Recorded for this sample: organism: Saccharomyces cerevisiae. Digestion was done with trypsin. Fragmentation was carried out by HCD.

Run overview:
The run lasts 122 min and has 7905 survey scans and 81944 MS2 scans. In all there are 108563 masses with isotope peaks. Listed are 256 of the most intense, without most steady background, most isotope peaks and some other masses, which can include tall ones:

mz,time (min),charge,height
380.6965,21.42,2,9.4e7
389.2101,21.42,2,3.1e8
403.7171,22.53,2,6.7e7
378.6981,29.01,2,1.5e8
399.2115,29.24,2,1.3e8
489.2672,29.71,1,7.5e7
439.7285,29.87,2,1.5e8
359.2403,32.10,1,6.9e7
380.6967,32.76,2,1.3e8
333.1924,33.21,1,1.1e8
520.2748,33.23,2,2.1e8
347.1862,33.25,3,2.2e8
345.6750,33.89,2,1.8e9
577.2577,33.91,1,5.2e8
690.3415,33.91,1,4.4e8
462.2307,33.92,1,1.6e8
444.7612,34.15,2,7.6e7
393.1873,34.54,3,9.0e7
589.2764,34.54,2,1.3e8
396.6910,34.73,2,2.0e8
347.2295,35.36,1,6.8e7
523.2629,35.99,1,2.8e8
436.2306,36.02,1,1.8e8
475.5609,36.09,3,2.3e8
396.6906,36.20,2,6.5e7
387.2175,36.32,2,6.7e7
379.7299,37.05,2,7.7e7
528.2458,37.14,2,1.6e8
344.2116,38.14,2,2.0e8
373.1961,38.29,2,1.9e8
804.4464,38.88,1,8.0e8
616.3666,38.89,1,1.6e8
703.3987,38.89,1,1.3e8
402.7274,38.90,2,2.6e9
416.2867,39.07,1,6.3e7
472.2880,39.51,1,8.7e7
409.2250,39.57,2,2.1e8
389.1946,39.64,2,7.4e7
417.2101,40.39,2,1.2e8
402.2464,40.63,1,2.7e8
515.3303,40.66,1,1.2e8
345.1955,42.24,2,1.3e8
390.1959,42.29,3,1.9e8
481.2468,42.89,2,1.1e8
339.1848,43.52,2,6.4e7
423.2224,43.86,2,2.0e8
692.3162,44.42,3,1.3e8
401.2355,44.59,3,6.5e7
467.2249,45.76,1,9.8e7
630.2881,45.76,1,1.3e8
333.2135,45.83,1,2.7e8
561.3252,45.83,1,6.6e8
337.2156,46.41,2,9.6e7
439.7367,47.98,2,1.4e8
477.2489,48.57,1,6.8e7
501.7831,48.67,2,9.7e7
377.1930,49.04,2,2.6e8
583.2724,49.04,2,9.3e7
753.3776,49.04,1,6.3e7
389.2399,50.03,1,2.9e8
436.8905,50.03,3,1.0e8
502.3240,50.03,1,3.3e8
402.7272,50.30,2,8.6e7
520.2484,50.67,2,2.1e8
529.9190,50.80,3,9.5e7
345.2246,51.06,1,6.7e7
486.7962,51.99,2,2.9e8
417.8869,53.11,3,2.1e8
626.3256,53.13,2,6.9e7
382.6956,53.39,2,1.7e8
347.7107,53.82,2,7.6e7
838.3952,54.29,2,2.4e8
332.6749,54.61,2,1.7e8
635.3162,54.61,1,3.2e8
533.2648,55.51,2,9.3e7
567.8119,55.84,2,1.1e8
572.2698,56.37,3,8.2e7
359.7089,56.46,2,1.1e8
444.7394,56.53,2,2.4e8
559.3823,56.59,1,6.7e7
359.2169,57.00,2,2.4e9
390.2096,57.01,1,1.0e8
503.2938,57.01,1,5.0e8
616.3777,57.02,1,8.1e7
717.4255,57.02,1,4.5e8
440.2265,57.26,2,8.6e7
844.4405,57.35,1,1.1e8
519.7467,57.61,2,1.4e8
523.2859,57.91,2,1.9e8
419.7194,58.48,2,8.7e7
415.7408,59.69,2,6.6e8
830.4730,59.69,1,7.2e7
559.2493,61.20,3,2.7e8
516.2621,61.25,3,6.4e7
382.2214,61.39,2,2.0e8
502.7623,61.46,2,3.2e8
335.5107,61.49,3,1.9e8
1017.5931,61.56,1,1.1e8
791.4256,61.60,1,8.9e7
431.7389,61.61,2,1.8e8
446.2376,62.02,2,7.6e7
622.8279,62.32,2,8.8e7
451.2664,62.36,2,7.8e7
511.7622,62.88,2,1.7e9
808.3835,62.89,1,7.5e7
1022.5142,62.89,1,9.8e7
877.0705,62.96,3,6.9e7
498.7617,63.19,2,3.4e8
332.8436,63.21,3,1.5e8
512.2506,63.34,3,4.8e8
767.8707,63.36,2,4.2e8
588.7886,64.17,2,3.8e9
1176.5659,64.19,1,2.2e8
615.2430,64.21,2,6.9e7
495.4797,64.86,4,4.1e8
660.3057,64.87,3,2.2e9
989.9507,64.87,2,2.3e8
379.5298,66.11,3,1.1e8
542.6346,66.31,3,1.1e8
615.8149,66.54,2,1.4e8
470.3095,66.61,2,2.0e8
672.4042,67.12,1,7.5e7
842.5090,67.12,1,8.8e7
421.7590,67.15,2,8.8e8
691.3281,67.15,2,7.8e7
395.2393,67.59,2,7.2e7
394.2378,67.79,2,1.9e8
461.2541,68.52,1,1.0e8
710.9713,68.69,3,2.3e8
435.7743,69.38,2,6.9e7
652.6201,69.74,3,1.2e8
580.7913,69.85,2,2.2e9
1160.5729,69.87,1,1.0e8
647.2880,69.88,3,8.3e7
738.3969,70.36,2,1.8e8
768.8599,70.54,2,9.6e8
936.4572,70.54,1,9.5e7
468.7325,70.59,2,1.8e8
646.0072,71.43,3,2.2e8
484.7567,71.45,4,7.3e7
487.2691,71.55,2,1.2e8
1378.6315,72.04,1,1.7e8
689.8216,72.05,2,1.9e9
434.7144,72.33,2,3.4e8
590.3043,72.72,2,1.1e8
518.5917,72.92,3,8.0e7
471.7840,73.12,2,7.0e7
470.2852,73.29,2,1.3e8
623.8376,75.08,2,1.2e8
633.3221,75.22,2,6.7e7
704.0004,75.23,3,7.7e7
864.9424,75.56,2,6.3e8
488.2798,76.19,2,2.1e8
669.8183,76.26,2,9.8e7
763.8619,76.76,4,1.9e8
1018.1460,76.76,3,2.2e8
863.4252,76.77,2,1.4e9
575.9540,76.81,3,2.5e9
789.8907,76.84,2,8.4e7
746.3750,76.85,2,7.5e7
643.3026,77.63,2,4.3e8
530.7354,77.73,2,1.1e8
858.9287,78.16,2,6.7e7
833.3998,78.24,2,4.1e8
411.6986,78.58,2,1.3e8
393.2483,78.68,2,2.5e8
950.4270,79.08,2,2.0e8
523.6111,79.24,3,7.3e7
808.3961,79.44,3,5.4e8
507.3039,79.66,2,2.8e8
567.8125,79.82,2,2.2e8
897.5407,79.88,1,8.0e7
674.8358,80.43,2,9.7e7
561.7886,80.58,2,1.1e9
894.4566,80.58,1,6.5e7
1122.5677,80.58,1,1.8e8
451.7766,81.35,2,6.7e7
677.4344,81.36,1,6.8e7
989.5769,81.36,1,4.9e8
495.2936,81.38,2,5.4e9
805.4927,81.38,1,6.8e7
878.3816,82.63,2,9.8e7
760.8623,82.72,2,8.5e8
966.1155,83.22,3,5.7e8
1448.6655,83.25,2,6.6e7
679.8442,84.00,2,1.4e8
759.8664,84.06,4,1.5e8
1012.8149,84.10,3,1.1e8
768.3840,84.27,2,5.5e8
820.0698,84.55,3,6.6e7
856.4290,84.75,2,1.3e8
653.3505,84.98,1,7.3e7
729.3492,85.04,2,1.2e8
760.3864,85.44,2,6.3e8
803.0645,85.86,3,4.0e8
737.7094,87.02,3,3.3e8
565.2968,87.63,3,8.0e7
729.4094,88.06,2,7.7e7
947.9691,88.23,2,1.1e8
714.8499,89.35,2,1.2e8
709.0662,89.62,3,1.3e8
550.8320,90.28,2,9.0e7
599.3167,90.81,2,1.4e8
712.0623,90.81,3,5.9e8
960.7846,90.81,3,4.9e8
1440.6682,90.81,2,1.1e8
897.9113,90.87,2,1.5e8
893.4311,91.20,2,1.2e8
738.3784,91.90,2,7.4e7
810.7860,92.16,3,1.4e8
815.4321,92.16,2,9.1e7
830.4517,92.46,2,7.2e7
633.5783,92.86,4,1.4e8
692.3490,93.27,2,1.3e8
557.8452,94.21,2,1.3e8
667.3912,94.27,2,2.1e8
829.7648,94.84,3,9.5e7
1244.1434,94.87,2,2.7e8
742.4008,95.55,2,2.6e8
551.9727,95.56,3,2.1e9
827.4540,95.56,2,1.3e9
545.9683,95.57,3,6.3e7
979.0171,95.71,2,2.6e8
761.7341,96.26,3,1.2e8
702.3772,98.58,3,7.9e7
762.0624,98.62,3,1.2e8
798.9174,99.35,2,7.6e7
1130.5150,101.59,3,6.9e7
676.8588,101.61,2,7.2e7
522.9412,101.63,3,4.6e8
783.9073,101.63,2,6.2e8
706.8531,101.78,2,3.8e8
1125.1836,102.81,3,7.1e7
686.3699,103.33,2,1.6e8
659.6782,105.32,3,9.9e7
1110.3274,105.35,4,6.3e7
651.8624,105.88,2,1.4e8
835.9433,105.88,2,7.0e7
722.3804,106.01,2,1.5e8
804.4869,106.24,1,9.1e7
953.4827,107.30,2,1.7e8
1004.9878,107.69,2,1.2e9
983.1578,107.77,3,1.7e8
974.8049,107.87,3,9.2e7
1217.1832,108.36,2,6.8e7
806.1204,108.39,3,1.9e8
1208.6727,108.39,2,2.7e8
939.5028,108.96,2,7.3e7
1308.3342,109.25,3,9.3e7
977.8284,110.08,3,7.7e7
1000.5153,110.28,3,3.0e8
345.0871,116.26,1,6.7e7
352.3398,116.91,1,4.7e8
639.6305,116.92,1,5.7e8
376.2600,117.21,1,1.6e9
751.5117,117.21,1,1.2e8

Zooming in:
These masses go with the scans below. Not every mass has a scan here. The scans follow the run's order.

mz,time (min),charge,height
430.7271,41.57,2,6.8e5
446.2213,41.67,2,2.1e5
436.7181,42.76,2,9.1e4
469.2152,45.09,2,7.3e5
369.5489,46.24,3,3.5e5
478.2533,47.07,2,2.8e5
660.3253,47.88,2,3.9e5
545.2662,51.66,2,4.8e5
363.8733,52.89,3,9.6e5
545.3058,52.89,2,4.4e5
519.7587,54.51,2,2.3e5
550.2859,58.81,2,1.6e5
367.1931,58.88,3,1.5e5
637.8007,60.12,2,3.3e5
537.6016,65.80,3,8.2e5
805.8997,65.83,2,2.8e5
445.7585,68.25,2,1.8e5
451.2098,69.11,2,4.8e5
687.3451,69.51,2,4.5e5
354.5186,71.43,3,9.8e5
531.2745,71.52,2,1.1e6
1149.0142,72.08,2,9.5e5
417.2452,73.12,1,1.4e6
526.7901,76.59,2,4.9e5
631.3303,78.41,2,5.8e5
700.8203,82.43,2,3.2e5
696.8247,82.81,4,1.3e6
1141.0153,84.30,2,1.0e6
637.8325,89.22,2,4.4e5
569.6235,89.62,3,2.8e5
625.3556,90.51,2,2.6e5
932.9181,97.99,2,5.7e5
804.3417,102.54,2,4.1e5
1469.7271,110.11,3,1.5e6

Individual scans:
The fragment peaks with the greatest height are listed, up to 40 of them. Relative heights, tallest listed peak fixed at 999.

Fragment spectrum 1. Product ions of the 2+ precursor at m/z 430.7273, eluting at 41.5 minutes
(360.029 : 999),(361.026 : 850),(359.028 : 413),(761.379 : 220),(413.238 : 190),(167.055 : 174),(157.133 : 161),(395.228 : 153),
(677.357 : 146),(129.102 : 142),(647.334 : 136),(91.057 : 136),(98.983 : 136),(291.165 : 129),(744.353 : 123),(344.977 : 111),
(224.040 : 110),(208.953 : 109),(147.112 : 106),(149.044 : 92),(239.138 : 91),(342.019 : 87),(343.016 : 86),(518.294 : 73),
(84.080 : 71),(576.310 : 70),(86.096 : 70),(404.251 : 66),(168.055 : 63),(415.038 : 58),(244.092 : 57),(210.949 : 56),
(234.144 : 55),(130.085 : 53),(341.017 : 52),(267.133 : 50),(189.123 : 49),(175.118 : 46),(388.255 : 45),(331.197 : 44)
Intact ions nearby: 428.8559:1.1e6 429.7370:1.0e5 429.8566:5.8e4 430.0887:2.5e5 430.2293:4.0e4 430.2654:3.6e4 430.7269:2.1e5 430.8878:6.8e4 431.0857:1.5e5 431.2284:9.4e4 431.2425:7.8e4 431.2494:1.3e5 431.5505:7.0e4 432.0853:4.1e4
Call: VNENIGSK
Confidence: confident, 99%
Fragment annotation:
ion	m/z
y7	761.379
y1-H2O	129.102
y6	647.334
y3	291.165
y7-NH3	744.353
y1	147.112
y5	518.294
Imm-K-NH3	84.080
Imm-L/I	86.096
y4	404.251
y2	234.144
y1-NH3	130.085

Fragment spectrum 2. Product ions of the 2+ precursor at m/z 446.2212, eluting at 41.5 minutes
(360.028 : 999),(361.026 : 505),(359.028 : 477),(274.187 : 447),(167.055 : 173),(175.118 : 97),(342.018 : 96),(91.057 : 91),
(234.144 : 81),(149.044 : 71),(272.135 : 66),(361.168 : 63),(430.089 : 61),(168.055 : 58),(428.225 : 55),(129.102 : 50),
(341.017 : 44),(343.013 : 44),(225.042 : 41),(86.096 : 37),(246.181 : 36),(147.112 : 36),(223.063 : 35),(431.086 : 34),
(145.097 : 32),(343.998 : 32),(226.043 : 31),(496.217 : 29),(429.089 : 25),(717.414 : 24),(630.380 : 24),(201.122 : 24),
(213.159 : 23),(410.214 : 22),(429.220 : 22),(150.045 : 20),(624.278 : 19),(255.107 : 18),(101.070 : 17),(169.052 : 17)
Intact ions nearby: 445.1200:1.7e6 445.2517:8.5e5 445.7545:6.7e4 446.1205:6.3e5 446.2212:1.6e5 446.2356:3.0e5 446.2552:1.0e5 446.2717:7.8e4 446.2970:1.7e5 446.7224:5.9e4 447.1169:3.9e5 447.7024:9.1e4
Call: LGPQSM(+15.99)SR
Confidence: probable, 90%
Fragment annotation:
ion	m/z
y1	175.118
y6 2+	361.168
Imm-L/I	86.096
y4	496.217
y5	624.278
Imm-Q	101.070

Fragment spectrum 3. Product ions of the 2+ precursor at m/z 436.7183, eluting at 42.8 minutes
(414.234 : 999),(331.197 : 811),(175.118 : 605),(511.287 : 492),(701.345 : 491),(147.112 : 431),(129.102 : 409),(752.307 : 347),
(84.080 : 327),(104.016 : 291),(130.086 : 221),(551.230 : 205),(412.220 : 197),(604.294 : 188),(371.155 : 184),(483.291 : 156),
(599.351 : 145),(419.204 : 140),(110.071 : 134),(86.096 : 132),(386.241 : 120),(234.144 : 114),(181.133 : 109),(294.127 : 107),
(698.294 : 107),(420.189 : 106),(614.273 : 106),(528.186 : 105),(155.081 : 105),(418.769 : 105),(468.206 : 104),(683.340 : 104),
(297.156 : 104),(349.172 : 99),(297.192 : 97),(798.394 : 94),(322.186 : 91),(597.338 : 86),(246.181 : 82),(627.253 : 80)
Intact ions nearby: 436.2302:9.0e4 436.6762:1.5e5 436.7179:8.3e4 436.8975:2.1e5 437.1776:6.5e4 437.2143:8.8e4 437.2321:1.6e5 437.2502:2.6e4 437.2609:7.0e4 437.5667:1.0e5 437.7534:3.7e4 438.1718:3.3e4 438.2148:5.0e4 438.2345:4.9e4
Call: GSMHDVVK
Confidence: probable, 90%
Fragment annotation:
ion	m/z
y1	147.112
y1-H2O	129.102
Imm-K-NH3	84.080
y1-NH3	130.086
Imm-H	110.071
b5	528.186
y5	597.338
y2	246.181
b6	627.253
Apparently also in the isolation window: KADVPPPSADPSK (3+, m/z 436.90): y2 234.144, y3 331.197, b4 414.234, b5 511.287, y6 604.294, y7 701.345, y8 798.394

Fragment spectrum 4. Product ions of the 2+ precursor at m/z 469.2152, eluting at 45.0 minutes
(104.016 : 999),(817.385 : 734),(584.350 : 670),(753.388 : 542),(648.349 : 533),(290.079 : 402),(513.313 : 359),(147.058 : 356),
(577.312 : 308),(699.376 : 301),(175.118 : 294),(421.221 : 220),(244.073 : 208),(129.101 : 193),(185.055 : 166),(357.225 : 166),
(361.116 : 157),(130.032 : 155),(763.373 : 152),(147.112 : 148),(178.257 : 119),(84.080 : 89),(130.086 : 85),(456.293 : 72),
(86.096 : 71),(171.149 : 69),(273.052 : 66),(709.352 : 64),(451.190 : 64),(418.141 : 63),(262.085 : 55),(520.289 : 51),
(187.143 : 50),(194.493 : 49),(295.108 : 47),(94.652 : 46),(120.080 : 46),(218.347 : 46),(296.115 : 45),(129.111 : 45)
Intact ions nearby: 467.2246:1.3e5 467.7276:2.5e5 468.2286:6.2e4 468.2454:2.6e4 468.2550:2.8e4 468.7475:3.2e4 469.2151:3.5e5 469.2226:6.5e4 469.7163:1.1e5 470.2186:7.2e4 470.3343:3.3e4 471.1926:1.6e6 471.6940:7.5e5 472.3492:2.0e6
Call: C[+71.0371]DAGVVM[+15.9949]R
Confidence: probable, 90%
Fragment annotation:
ion	m/z
y6-CH4SO	584.350
y6	648.349
b2	290.079
y5-CH4SO	513.313
a1	147.058
y5	577.312
y7-CH4SO	699.376
y1	175.118
y3	421.221
y3-CH4SO	357.225
b3	361.116
y7	763.373
y4-CH4SO	456.293
b4	418.141
a2	262.085
y4	520.289

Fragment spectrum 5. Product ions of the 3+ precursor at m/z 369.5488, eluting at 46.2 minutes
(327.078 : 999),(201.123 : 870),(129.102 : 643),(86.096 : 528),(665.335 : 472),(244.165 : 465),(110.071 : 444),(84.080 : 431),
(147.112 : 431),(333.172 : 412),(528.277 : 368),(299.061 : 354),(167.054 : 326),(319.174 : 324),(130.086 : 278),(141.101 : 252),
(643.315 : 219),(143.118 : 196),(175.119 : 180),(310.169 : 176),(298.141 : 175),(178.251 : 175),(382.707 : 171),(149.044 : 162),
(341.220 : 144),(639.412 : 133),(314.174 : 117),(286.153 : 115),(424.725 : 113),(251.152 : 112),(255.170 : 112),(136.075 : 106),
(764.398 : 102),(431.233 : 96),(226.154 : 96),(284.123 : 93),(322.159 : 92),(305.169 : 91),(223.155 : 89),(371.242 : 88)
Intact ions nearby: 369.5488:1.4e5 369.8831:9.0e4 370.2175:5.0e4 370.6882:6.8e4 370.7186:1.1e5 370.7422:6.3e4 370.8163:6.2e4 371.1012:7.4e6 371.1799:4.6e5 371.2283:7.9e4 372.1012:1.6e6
Call: ERIEHVVPK
Confidence: confident, 98%
Fragment annotation:
ion	m/z
y1-H2O	129.102
Imm-L/I	86.096
b5	665.335
y2	244.165
Imm-H	110.071
Imm-K-NH3	84.080
y1	147.112
b5 2+	333.172
b4	528.277
y1-NH3	130.086
b6 2+	382.707
b2	286.153
b6	764.398
y2-H2O	226.154
a3	371.242

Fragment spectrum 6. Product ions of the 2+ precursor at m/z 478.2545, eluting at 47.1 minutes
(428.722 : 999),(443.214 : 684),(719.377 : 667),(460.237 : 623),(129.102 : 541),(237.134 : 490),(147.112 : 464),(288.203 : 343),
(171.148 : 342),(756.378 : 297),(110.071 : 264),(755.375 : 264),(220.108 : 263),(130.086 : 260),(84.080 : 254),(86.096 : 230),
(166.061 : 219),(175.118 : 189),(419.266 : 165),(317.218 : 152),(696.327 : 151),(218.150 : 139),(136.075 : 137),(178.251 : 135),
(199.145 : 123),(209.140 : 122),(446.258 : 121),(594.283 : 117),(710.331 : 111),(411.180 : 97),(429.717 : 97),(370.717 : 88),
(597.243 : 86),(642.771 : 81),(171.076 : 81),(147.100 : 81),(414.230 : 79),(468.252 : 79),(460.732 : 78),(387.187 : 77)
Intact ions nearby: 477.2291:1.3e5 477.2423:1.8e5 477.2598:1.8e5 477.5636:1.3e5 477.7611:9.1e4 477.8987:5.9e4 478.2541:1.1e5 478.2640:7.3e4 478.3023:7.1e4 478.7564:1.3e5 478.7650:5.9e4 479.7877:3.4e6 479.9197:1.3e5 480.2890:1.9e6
Call: VHC[+71.0371]VEGIK
Confidence: probable, 90%
Fragment annotation:
ion	m/z
y7 2+	428.722
y6	719.377
y1-H2O	129.102
b2	237.134
y1	147.112
Imm-H	110.071
y1-NH3	130.086
Imm-K-NH3	84.080
Imm-L/I	86.096
y3	317.218
a2	209.140
y4	446.258
b3	411.180

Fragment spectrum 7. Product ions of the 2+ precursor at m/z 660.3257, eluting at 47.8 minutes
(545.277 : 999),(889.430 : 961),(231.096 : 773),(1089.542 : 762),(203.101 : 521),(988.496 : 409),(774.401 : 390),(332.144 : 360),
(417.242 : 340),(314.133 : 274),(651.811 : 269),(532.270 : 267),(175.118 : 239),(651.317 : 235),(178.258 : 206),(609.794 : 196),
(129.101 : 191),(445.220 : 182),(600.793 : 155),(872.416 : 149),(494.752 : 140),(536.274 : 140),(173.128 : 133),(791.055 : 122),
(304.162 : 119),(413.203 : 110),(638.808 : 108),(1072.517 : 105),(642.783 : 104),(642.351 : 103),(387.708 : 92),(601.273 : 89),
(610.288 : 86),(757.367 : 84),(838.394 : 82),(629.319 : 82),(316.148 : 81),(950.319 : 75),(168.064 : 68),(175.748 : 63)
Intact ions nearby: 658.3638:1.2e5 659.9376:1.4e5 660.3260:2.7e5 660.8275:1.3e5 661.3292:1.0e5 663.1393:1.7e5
Call: TETVDNKDIER
Confidence: confident, 99%
Fragment annotation:
ion	m/z
y9 2+	545.277
y7	889.430
b2	231.096
y9	1089.542
a2	203.101
y8	988.496
y6	774.401
b3	332.144
y3	417.242
b3-H2O	314.133
p-NH3 2+	651.811
y4	532.270
y1	175.118
p-H2O 2+	651.317
y10 2+	609.794
y7 2+	445.220
y10-H2O 2+	600.793
y7-NH3	872.416
y8 2+	494.752
y9-H2O 2+	536.274
y2	304.162
b4-H2O	413.203
y9-NH3	1072.517
y5-H2O	642.351
y6 2+	387.708
y10-NH3 2+	601.273
y6-NH3	757.367
int(TVD)	316.148

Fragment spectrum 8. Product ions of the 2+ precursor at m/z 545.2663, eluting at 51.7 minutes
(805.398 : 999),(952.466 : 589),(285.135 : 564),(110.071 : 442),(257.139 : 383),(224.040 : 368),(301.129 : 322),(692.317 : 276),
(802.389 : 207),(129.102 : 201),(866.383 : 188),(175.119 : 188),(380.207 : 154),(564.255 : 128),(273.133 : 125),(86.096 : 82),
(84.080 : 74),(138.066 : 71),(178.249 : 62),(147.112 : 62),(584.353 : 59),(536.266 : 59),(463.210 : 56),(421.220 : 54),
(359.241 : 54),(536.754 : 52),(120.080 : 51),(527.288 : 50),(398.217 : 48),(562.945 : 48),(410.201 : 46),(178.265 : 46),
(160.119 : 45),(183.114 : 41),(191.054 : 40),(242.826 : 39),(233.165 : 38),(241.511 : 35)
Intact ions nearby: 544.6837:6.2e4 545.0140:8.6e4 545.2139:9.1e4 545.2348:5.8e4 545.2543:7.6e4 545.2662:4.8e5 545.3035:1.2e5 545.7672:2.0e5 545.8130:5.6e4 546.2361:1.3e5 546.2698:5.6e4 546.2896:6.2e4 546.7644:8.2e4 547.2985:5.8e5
Call: HFLQTC[+71.0371]NR
Confidence: probable, 90%
Fragment annotation:
ion	m/z
y6	805.398
y7	952.466
b2	285.135
Imm-H	110.071
a2	257.139
y5	692.317
y1	175.119
b3-H2O	380.207
y4	564.255
Imm-L/I	86.096
p-H2O 2+	536.266
y3	463.210
p-NH3 2+	536.754
Imm-F	120.080
b3	398.217

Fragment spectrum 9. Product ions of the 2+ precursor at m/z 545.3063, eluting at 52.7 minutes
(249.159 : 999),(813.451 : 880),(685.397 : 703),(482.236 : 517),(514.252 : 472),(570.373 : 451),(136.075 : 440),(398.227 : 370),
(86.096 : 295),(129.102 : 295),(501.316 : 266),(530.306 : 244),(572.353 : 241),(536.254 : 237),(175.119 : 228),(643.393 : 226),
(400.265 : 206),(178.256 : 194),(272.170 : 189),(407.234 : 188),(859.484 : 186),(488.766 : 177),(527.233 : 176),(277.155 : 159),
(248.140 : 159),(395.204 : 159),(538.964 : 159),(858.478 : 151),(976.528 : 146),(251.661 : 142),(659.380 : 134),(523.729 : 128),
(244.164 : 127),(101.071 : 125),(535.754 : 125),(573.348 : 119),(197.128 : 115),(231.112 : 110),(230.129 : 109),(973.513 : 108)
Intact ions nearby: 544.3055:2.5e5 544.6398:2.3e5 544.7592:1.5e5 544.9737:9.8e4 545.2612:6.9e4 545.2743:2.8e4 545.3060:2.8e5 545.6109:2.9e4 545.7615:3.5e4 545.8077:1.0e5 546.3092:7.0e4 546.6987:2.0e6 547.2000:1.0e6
Call: LYQN(+0.98)GIRPK
Confidence: confident, 99%
Fragment annotation:
ion	m/z
a2	249.159
y7	813.451
y6	685.397
y5	570.373
Imm-Y	136.075
Imm-L/I	86.096
y1-H2O	129.102
y3	400.265
y7 2+	407.234
y8 2+	488.766
b2	277.155
y8	976.528
y2	244.164
Imm-Q	101.071

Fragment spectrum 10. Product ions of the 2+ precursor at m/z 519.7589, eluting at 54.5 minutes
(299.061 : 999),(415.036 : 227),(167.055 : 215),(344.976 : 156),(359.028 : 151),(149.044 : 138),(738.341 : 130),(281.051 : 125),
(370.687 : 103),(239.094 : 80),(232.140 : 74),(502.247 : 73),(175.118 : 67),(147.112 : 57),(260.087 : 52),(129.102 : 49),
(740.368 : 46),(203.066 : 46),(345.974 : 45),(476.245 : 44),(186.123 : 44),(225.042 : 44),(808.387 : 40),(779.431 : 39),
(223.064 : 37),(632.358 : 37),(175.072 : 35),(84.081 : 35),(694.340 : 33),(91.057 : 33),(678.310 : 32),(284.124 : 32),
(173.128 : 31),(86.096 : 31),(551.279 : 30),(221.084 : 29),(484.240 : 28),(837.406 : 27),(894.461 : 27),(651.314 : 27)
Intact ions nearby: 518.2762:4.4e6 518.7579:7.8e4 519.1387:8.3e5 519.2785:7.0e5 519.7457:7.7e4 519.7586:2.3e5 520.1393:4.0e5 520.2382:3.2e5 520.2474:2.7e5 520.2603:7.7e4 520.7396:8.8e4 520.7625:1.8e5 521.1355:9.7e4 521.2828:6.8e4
Call: SGDFDEIKK
Confidence: probable, 90%
Fragment annotation:
ion	m/z
y1	147.112
b3	260.087
y1-H2O	129.102
y8 2+	476.245
y6	779.431
y5	632.358
Imm-K-NH3	84.081
Imm-L/I	86.096
y7	894.461

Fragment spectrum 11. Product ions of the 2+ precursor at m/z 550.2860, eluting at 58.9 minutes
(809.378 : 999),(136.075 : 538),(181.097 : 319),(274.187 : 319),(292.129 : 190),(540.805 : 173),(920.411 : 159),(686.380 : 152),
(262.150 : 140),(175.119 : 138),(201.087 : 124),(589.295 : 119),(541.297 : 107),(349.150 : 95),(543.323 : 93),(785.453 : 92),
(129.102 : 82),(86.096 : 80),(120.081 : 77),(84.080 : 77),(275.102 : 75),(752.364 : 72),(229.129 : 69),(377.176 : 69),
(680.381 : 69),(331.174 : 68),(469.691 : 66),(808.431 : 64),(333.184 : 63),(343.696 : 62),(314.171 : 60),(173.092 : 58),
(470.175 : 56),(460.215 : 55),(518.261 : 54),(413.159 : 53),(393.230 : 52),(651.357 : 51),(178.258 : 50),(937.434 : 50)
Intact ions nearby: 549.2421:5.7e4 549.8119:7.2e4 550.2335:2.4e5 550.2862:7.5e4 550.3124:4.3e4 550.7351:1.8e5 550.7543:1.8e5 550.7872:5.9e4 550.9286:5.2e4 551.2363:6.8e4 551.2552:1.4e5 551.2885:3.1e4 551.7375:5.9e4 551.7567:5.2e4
Call: GSFGAHALSPR
Confidence: confident, 99%
Fragment annotation:
ion	m/z
b3	292.129
y1	175.119
b4	349.150
y5	543.323
Imm-L/I	86.096
Imm-F	120.081
y6	680.381

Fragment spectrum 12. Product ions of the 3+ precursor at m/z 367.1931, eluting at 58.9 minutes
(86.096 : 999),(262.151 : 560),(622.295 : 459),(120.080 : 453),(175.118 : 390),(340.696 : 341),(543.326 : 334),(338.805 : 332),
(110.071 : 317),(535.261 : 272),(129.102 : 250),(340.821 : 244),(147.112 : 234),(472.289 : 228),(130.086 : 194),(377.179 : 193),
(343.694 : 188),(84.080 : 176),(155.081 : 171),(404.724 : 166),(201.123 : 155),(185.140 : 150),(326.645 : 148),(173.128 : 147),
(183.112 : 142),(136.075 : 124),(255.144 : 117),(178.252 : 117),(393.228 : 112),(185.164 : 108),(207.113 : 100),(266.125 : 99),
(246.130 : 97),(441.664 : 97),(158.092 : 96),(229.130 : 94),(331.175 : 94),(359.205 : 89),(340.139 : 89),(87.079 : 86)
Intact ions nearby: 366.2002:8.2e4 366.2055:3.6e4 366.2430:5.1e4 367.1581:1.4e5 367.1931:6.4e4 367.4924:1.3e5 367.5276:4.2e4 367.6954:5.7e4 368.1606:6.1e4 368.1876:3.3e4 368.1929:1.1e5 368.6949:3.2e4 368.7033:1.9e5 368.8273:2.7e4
Call: GSFGAHALSPR
Confidence: confident, 99%
Fragment annotation:
ion	m/z
Imm-L/I	86.096
Imm-F	120.080
y1	175.118
y6 2+	340.696
y5	543.326
Imm-H	110.071
y4	472.289
y8 2+	404.724
int(LS)	201.123
int(LS-CO)	173.128
int(LS-H2O)	183.112
y2-NH3	255.144
int(AHAL)	393.228
int(GAH)	266.125
y1-NH3	158.092
y3	359.205

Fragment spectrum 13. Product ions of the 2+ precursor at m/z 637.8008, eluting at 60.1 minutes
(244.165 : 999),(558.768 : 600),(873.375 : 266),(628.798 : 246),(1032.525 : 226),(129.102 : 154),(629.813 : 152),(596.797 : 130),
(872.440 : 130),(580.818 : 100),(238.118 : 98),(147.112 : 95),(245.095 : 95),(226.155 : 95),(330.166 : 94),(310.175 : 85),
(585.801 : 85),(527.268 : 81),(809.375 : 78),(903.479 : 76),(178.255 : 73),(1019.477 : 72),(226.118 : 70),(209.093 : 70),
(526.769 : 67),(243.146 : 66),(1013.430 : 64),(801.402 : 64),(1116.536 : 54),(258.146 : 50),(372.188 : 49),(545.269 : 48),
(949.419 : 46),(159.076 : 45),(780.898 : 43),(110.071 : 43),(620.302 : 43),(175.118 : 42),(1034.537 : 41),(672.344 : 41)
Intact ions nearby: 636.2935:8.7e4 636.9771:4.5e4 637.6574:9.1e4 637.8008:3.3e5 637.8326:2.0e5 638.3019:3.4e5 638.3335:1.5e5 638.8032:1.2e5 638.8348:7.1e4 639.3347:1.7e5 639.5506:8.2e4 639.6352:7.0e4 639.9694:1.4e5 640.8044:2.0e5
Call: GTPM(+15.99)AEELADPK
Confidence: confident, 99%
Fragment annotation:
ion	m/z
y2	244.165
y10 2+	558.768
p-H2O 2+	628.798
y1-H2O	129.102
y8	872.440
b3-H2O	238.118
y1	147.112
int(PM(+15.99))	245.095
y2-H2O	226.155
y10-CH4SO 2+ 13C	527.268
y9	1019.477
y10-CH4SO 2+	526.769
b10-H2O	1013.430
y7	801.402
y10	1116.536
b2	159.076
y6	672.344

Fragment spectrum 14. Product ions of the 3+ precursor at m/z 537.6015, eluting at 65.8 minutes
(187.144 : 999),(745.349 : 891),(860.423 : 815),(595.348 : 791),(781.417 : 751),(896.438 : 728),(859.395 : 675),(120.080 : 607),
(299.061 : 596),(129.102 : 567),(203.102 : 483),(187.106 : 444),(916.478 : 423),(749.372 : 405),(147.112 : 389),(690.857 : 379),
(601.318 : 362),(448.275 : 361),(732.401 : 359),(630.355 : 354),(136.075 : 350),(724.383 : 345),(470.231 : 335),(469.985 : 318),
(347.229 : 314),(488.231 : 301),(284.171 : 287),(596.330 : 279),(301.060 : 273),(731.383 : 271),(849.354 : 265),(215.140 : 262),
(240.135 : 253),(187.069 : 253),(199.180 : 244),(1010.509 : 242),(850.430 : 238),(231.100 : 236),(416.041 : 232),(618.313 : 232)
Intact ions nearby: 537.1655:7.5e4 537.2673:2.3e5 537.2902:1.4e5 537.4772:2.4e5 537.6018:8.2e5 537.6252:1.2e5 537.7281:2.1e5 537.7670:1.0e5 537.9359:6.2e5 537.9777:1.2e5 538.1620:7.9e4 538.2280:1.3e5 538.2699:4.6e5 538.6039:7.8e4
Call: TEKEINN(+0.98)GEFTSIK
Confidence: confident, 98%
Fragment annotation:
ion	m/z
y5	595.348
y7	781.417
y8	896.438
Imm-F	120.080
y1-H2O	129.102
a2	203.102
y1	147.112
y12 2+	690.857
b5	601.318
y4	448.275
y6	724.383
b4-H2O	470.231
y3	347.229
b4	488.231
b2	231.100

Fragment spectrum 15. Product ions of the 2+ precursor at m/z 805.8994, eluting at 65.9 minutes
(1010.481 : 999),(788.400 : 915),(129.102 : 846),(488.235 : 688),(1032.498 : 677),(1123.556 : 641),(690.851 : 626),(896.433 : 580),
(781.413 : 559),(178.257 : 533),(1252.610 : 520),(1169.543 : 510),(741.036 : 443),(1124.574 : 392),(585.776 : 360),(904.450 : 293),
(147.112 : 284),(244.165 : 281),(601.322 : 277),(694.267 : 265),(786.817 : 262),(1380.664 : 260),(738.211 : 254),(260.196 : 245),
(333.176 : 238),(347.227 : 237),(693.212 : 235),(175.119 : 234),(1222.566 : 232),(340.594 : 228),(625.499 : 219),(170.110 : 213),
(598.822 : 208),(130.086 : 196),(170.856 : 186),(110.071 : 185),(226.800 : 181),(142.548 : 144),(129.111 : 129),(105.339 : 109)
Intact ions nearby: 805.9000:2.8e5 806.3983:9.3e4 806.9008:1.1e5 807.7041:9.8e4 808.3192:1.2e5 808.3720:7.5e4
Same neutral mass as scan 14, in a different charge state and at about the same time. Recurring here: scan 14's b4, b5, y1, y3, y7, y8 and y12 2+.
Call: TEKEINN(+0.98)GEFTSIK
Confidence: confident, 98%
Fragment annotation:
ion	m/z
y9	1010.481
y1-H2O	129.102
b4	488.235
y10	1123.556
y12 2+	690.851
y8	896.433
y7	781.413
y11	1252.610
y1	147.112
b5	601.322
y2	260.196
y3	347.227
y1-NH3	130.086

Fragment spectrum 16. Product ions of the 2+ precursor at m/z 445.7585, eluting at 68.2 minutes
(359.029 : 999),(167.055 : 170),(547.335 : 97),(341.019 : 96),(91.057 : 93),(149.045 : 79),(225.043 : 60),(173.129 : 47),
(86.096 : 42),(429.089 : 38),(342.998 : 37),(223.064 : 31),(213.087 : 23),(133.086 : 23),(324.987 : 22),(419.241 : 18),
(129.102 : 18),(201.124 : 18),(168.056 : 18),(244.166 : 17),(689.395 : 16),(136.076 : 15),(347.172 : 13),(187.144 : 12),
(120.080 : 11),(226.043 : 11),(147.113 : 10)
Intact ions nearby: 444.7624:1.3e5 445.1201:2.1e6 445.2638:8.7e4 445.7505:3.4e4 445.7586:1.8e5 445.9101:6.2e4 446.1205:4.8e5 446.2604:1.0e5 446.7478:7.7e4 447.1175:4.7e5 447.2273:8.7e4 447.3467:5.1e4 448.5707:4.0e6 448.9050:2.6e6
Call: (+42.01)-STIPFRK
Confidence: probable, 90%
Fragment annotation:
ion	m/z
y4	547.335
Imm-L/I	86.096
b2-H2O	213.087
y1-H2O	129.102
Imm-F	120.080
y1	147.113

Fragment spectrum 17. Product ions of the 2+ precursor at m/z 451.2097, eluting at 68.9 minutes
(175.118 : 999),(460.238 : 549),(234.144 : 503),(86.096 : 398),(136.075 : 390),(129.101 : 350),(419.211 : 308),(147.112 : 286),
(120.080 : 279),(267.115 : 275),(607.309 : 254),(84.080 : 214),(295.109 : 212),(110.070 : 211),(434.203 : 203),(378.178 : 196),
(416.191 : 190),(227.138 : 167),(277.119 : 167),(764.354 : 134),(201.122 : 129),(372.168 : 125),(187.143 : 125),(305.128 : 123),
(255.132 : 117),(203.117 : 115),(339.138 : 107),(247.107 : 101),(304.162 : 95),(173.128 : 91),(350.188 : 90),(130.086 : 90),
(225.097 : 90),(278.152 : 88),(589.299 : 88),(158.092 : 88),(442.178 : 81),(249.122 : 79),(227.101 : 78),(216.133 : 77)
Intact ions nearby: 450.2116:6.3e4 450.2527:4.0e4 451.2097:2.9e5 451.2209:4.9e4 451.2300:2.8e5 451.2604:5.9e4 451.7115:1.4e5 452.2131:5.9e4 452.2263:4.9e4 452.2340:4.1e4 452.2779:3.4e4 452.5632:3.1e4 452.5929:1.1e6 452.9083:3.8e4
Call: M(+15.99)FFPESK
Confidence: probable, 95%
Fragment annotation:
ion	m/z
y4	460.238
y2	234.144
y1-H2O	129.101
p-CH4SO 2+	419.211
y1	147.112
Imm-F	120.080
a2	267.115
y5	607.309
Imm-K-NH3	84.080
b2	295.109
b3-CH4SO	378.178
y5 2+	304.162
y1-NH3	130.086
y5-H2O	589.299
b3	442.178
y2-H2O	216.133

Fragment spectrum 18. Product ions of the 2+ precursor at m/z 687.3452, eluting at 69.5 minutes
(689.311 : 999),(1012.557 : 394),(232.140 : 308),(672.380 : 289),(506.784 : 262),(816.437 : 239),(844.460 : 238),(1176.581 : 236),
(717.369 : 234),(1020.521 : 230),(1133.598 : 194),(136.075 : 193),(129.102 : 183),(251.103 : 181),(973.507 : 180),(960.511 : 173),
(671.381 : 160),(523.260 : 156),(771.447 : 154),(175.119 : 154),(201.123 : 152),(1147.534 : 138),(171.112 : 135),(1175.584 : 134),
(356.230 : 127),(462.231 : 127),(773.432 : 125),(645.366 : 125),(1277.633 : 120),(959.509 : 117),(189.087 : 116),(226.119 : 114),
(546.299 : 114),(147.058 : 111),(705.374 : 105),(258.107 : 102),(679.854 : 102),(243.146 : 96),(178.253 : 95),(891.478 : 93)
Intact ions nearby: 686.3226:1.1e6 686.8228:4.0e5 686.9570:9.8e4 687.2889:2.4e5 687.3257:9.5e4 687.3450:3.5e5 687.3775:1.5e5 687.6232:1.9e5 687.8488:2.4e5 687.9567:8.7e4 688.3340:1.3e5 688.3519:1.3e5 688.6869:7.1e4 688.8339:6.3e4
Call: PTSEGMVGQLQAR
Confidence: probable, 90%
Fragment annotation:
ion	m/z
y6	672.380
y7	771.447
y1	175.119
a2	171.112
y11	1175.584
y9	959.509

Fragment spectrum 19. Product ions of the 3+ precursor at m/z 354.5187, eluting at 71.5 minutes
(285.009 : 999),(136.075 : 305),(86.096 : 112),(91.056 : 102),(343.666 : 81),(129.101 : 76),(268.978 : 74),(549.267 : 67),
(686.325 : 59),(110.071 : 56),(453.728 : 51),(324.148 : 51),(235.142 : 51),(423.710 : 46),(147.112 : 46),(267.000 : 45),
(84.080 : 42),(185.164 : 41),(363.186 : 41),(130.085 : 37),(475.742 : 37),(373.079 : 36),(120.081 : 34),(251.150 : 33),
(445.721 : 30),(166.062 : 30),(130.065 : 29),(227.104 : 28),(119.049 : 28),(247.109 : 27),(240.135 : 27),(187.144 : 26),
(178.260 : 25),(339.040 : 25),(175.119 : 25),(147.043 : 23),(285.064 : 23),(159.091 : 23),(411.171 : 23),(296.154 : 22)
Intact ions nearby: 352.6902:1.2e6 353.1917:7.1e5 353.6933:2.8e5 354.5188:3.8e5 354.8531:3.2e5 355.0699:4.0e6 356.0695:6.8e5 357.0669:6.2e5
Call: YVIHWSEK
Confidence: confident, 99%
Fragment annotation:
ion	m/z
Imm-Y	136.075
Imm-L/I	86.096
y5 2+	343.666
y1-H2O	129.101
y4	549.267
y5	686.325
Imm-H	110.071
a2	235.142
y1	147.112
Imm-K-NH3	84.080
y3	363.186
y1-NH3	130.085
Imm-W	159.091

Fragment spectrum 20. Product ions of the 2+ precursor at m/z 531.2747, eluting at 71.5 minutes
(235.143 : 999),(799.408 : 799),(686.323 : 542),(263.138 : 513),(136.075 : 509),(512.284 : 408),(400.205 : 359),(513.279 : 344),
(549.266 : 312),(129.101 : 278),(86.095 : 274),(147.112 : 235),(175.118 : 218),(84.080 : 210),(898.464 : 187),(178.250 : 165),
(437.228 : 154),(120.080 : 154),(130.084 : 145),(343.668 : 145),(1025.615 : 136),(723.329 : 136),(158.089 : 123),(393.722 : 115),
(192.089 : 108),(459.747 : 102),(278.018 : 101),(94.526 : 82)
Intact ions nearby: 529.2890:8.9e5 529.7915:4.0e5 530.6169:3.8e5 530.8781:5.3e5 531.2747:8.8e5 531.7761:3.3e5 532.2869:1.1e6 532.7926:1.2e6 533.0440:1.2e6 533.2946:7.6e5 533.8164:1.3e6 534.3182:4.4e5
The same neutral mass as scan 19, at another charge and at about the same time. Shared peaks include scan 19's y1, y4, y5 and y5 2+.
Call: YVIHWSEK
Confidence: confident, 99%
Fragment annotation:
ion	m/z
a2	235.143
y6	799.408
y5	686.323
b2	263.138
Imm-Y	136.075
y6 2+	400.205
b4	513.279
y4	549.266
y1-H2O	129.101
Imm-L/I	86.095
y1	147.112
Imm-K-NH3	84.080
int(IHW)	437.228
y1-NH3	130.084
y5 2+	343.668

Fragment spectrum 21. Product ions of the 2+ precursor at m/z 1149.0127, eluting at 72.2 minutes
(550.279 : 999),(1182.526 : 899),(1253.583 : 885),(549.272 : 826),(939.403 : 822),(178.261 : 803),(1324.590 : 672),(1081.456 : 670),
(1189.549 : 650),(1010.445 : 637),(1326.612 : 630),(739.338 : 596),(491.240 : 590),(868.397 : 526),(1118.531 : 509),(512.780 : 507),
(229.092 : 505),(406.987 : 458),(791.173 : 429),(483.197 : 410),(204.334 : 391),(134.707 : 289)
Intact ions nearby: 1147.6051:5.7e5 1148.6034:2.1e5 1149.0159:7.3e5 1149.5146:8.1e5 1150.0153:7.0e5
Call: SINNAEADSAAATAAAETM(+15.99)TQDK
Confidence: probable, 90%
Fragment annotation:
ion	m/z
y11	1182.526
y12	1253.583
y8	939.403
y13	1324.590
y9	1010.445
y6	739.338
y4	491.240
y11-CH4SO	1118.531

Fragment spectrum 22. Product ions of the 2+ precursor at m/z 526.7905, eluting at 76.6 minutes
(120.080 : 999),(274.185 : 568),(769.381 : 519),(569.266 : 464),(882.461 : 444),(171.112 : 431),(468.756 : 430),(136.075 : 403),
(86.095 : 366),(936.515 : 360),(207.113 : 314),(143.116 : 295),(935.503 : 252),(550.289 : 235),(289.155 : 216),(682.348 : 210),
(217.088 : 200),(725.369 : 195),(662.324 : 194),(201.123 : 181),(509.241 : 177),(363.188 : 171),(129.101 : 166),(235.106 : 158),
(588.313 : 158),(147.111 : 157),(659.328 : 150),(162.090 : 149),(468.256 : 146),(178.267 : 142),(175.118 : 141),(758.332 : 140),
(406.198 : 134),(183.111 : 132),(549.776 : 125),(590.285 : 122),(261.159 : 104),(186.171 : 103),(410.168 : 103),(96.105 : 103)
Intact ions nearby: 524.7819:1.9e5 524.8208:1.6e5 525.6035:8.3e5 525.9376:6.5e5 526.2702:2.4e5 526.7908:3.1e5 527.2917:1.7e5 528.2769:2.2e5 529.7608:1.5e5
Call: AVLSLYSSGR
Confidence: confident, 99%
Fragment annotation:
ion	m/z
y7	769.381
y5	569.266
y8	882.461
b2	171.112
Imm-Y	136.075
Imm-L/I	86.095
a2	143.116
y6	682.348
y1	175.118
y4	406.198

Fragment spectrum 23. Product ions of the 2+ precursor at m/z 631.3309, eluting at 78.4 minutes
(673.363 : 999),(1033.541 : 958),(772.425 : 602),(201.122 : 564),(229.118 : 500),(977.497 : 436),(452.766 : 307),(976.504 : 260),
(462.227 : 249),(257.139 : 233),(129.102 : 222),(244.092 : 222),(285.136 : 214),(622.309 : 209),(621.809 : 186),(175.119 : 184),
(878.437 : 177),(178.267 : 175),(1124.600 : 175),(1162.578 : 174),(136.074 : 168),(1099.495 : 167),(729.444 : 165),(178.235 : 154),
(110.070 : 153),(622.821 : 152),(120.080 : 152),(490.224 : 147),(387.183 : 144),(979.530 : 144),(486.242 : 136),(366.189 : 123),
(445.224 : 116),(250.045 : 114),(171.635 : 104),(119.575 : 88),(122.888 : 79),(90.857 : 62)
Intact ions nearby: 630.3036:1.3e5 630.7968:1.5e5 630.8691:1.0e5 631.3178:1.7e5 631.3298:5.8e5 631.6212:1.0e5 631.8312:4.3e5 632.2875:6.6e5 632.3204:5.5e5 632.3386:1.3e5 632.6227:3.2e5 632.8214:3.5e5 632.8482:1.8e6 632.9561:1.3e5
Call: VEGGFVGQIEAR
Confidence: confident, 99%
Fragment annotation:
ion	m/z
y6	673.363
y10	1033.541
y7	772.425
a2	201.122
b2	229.118
y9	976.504
int(EGG)	244.092
y1	175.119
y11	1162.578
p-NH3 2+	622.821
Imm-F	120.080
b5	490.224

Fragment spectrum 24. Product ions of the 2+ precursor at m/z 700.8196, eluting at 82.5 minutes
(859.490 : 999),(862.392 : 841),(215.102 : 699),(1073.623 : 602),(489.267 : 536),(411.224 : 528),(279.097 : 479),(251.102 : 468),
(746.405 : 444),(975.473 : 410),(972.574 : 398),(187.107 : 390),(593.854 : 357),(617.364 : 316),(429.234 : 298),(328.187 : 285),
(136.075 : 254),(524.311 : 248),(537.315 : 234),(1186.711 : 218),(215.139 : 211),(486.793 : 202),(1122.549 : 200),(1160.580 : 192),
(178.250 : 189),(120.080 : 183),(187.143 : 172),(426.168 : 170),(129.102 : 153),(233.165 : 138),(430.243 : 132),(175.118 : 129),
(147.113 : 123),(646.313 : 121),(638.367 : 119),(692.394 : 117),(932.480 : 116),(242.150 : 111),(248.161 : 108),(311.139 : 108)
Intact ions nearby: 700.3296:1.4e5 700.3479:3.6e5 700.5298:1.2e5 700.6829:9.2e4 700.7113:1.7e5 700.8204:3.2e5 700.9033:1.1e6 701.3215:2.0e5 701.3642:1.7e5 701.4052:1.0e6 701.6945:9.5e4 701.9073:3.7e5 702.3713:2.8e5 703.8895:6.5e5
Call: DYFLSENEVER
Confidence: confident, 99%
Fragment annotation:
ion	m/z
y7	862.392
b2	279.097
a2	251.102
y8	975.473
Imm-Y	136.075
y9	1122.549
Imm-F	120.080
b3	426.168
y1	175.118
y5	646.313

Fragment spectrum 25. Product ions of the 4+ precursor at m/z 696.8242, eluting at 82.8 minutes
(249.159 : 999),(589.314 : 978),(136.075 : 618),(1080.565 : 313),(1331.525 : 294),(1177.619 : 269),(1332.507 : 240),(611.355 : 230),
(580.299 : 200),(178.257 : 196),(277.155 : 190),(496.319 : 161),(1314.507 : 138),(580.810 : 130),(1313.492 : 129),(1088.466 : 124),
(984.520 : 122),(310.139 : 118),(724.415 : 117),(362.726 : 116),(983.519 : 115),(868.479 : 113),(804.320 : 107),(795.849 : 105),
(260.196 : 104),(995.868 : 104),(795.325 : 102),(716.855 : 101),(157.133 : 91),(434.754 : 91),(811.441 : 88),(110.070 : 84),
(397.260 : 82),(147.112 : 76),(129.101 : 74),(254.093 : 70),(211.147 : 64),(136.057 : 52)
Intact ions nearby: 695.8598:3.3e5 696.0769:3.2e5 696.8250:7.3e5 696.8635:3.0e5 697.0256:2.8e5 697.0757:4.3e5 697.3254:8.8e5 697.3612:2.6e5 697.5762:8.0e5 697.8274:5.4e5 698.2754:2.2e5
Call: YLGGENDNDLDHYTPPDGSLDVHLK
Confidence: probable, 90%
Fragment annotation:
ion	m/z
a2	249.159
y11 2+	589.314
Imm-Y	136.075
y10	1080.565
y11	1177.619
y5	611.355
y11-H2O 2+	580.299
b2	277.155
y4	496.319
y11-NH3 2+	580.810
y9 13C	984.520
int(PPD)	310.139
y6 2+	362.726
y9	983.519
y8	868.479
b14 2+	804.320
y2	260.196
b14-H2O 2+	795.325
y8 2+	434.754
Imm-H	110.070
y3	397.260
y1	147.112
y1-H2O	129.101

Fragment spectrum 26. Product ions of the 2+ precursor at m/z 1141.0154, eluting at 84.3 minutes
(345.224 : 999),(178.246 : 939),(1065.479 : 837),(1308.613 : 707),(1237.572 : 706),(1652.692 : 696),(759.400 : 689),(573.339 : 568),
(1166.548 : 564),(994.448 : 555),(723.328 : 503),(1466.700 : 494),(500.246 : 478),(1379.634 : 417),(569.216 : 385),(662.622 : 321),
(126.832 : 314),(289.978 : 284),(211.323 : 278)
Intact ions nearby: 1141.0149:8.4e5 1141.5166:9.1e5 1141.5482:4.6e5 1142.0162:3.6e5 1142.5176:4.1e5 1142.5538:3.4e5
Against scan 21, this peptide measures about 15.99 Da lighter. Moved by the same mass: that scan's y6 to 723.328, y9 to 994.448, y11 to 1166.548, y12 to 1237.572, y13 to 1308.613.
Call: SINNAEADSAAATAAAETMTQDK
Confidence: probable, 90%
Fragment annotation:
ion	m/z
y10	1065.479
y13	1308.613
y12	1237.572
y11	1166.548
y9	994.448
y6	723.328
y15	1466.700
b5	500.246
y14	1379.634

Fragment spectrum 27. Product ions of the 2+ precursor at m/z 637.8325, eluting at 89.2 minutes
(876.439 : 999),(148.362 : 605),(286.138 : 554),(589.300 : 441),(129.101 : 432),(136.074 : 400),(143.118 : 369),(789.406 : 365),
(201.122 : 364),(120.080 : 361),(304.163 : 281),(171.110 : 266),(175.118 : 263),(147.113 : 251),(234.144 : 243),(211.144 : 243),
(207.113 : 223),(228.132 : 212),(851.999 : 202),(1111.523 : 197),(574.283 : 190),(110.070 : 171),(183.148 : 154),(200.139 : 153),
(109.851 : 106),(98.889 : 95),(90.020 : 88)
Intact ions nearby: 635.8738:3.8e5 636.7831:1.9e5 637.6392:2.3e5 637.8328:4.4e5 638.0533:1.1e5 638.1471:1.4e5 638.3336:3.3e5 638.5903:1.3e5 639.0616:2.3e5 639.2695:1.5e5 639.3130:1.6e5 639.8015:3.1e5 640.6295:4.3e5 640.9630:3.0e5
Call: GLDISSIGLDER
Confidence: confident, 99%
Fragment annotation:
ion	m/z
y8	876.439
b3	286.138
a2	143.118
y7	789.406
int(IS)	201.122
y2	304.163
b2	171.110
y1	175.118

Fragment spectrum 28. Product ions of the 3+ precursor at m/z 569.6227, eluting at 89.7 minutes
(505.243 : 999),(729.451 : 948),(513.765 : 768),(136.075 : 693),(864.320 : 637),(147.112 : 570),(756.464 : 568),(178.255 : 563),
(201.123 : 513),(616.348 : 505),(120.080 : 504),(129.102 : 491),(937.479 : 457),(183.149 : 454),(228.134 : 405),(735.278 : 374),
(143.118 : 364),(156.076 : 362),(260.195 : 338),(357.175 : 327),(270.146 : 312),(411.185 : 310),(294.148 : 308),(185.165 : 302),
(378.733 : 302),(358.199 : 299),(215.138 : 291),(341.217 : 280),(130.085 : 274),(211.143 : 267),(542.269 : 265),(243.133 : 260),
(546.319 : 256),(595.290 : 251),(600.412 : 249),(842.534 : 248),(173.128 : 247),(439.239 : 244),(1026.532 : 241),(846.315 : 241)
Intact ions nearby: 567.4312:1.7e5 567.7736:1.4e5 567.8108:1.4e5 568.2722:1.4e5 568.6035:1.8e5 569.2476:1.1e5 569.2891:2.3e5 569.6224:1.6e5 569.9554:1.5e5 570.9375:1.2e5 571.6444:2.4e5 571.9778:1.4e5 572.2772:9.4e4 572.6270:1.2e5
Call: SSSKDDDEIENLILK selected as M+1
Confidence: probable, 90%
Fragment annotation:
ion	m/z
y6	729.451
b8	864.320
y1	147.112
y1-H2O	129.102
b7	735.278
y2	260.195
int(IEN)	357.175
int(NLI)	341.217
y1-NH3	130.085
y5	600.412
y7	842.534
b8-H2O	846.315

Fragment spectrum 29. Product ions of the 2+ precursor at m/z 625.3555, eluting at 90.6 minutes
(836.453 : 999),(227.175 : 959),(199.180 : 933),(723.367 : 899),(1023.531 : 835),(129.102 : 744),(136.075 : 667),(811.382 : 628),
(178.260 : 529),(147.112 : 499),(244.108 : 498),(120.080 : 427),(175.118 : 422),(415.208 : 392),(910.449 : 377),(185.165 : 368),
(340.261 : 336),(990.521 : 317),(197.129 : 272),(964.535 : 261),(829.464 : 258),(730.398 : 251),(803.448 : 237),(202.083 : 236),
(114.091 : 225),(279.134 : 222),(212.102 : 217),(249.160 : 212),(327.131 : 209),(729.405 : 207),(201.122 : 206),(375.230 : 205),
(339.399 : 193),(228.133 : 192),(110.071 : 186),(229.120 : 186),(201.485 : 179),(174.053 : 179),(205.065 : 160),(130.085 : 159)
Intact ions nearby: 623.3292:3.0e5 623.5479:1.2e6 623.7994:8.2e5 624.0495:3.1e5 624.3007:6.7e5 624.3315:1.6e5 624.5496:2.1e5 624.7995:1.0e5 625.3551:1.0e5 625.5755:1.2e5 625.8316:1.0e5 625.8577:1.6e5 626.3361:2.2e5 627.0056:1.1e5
Call: IILVGTYDLDK
Confidence: confident, 99%
Fragment annotation:
ion	m/z
b2	227.175
a2	199.180
y9	1023.531
y1-H2O	129.102
Imm-Y	136.075
y7	811.382
y1	147.112
y8	910.449
b3	340.261
y3	375.230
y1-NH3	130.085

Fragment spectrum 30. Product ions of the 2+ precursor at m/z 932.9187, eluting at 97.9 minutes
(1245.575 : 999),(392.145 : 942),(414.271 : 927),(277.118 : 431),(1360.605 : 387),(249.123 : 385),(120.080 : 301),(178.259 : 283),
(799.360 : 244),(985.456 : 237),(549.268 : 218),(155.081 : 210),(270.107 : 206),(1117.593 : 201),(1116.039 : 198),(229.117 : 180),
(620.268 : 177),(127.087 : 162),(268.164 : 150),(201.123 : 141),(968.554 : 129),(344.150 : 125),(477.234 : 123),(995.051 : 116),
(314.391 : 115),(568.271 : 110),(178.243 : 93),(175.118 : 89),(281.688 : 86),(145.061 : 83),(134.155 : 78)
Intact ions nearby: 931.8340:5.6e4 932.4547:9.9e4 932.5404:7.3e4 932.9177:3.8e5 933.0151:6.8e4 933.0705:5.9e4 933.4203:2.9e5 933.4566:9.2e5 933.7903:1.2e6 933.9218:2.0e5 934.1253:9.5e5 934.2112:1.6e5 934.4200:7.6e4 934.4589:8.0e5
Call: FEDIDPYSVSYTWDK
Confidence: confident, 99%
Fragment annotation:
ion	m/z
y10	1245.575
b3	392.145
b2	277.118
y11	1360.605
a2	249.123
Imm-F	120.080
y6	799.360
y8	985.456
y4	549.268
int(DI)	229.117
int(DI-CO)	201.123

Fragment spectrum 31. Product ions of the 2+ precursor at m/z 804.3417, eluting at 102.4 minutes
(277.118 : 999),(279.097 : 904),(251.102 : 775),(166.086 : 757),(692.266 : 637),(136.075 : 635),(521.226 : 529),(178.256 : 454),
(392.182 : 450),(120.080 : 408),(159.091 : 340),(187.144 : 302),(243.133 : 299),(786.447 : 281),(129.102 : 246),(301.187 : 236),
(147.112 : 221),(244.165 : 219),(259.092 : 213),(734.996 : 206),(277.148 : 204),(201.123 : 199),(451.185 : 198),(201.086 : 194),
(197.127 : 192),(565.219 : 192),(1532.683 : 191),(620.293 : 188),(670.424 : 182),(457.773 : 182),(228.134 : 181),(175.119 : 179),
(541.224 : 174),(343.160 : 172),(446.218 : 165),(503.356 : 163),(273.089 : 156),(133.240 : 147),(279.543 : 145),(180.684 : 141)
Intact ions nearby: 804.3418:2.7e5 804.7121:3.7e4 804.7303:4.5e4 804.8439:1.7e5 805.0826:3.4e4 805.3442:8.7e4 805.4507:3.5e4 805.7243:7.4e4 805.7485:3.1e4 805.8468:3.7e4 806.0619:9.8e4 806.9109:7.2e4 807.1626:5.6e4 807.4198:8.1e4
Call: DYIEVGADSYAEEF
Confidence: probable, 90%
Fragment annotation:
ion	m/z
y2-H2O	277.118
b2	279.097
a2	251.102
y1	166.086
Imm-Y	136.075
b4	521.226
b3	392.182
Imm-F	120.080
int(IE)	243.133
int(EE)	259.092
int(SYAE)	451.185
int(AE)	201.086
b5	620.293
int(VGA)	228.134
int(VGAD)	343.160

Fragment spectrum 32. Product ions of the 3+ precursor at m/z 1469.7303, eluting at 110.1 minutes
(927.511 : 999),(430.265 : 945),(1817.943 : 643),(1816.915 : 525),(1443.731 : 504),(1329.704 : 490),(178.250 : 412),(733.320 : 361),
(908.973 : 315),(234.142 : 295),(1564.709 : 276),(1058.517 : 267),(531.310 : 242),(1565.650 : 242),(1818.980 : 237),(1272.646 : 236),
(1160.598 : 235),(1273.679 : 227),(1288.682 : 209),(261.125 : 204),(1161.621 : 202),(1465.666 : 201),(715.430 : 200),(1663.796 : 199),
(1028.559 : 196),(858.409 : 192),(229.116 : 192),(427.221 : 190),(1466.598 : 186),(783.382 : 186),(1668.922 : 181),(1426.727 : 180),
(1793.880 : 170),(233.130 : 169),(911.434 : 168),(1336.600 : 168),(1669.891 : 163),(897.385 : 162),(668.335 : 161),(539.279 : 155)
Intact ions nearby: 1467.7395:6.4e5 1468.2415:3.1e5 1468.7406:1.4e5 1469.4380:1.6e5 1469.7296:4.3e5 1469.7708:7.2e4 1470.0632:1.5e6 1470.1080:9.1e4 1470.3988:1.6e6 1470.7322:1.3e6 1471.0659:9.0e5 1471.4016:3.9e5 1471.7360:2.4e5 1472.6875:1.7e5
Call: DLLSADKDAEYDEVVEIDLNTLEPYINGPFTPDLATPVSK
Confidence: probable, 90%
Fragment annotation:
ion	m/z
y9	927.511
y4	430.265
y17	1816.915
y14	1443.731
y13	1329.704
b13 2+	733.320
y17 2+	908.973
y2	234.142
b14	1564.709
b10	1058.517
y5	531.310
y7	715.430
b15	1663.796
y10	1028.559
b8	858.409
b2	229.116
int(TPDL)	427.221
y14-NH3	1426.727
b9-H2O	911.434
b12	1336.600

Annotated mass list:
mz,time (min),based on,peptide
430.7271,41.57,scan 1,VNENIGSK
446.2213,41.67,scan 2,LGPQSM(+15.99)SR
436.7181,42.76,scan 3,GSMHDVVK
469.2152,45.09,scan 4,C[+71.0371]DAGVVM[+15.9949]R
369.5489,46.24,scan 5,ERIEHVVPK
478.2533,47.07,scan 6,VHC[+71.0371]VEGIK
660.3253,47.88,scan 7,TETVDNKDIER
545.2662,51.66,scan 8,HFLQTC[+71.0371]NR
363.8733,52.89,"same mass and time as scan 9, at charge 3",LYQN(+0.98)GIRPK
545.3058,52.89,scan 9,LYQN(+0.98)GIRPK
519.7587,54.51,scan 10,SGDFDEIKK
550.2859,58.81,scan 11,GSFGAHALSPR
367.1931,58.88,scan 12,GSFGAHALSPR
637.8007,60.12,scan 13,GTPM(+15.99)AEELADPK
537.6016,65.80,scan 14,TEKEINN(+0.98)GEFTSIK
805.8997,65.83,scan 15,TEKEINN(+0.98)GEFTSIK
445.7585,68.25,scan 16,(+42.01)-STIPFRK
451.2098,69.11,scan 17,M(+15.99)FFPESK
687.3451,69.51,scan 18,PTSEGMVGQLQAR
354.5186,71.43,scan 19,YVIHWSEK
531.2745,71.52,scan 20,YVIHWSEK
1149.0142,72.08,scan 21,SINNAEADSAAATAAAETM(+15.99)TQDK
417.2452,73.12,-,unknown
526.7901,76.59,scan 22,AVLSLYSSGR
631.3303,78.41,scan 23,VEGGFVGQIEAR
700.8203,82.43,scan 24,DYFLSENEVER
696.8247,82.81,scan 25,YLGGENDNDLDHYTPPDGSLDVHLK
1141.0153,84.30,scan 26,SINNAEADSAAATAAAETMTQDK
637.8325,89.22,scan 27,GLDISSIGLDER
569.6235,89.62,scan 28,SSSKDDDEIENLILK selected as M+1
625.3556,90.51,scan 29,IILVGTYDLDK
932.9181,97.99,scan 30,FEDIDPYSVSYTWDK
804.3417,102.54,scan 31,DYIEVGADSYAEEF
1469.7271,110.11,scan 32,DLLSADKDAEYDEVVEIDLNTLEPYINGPFTPDLATPVSK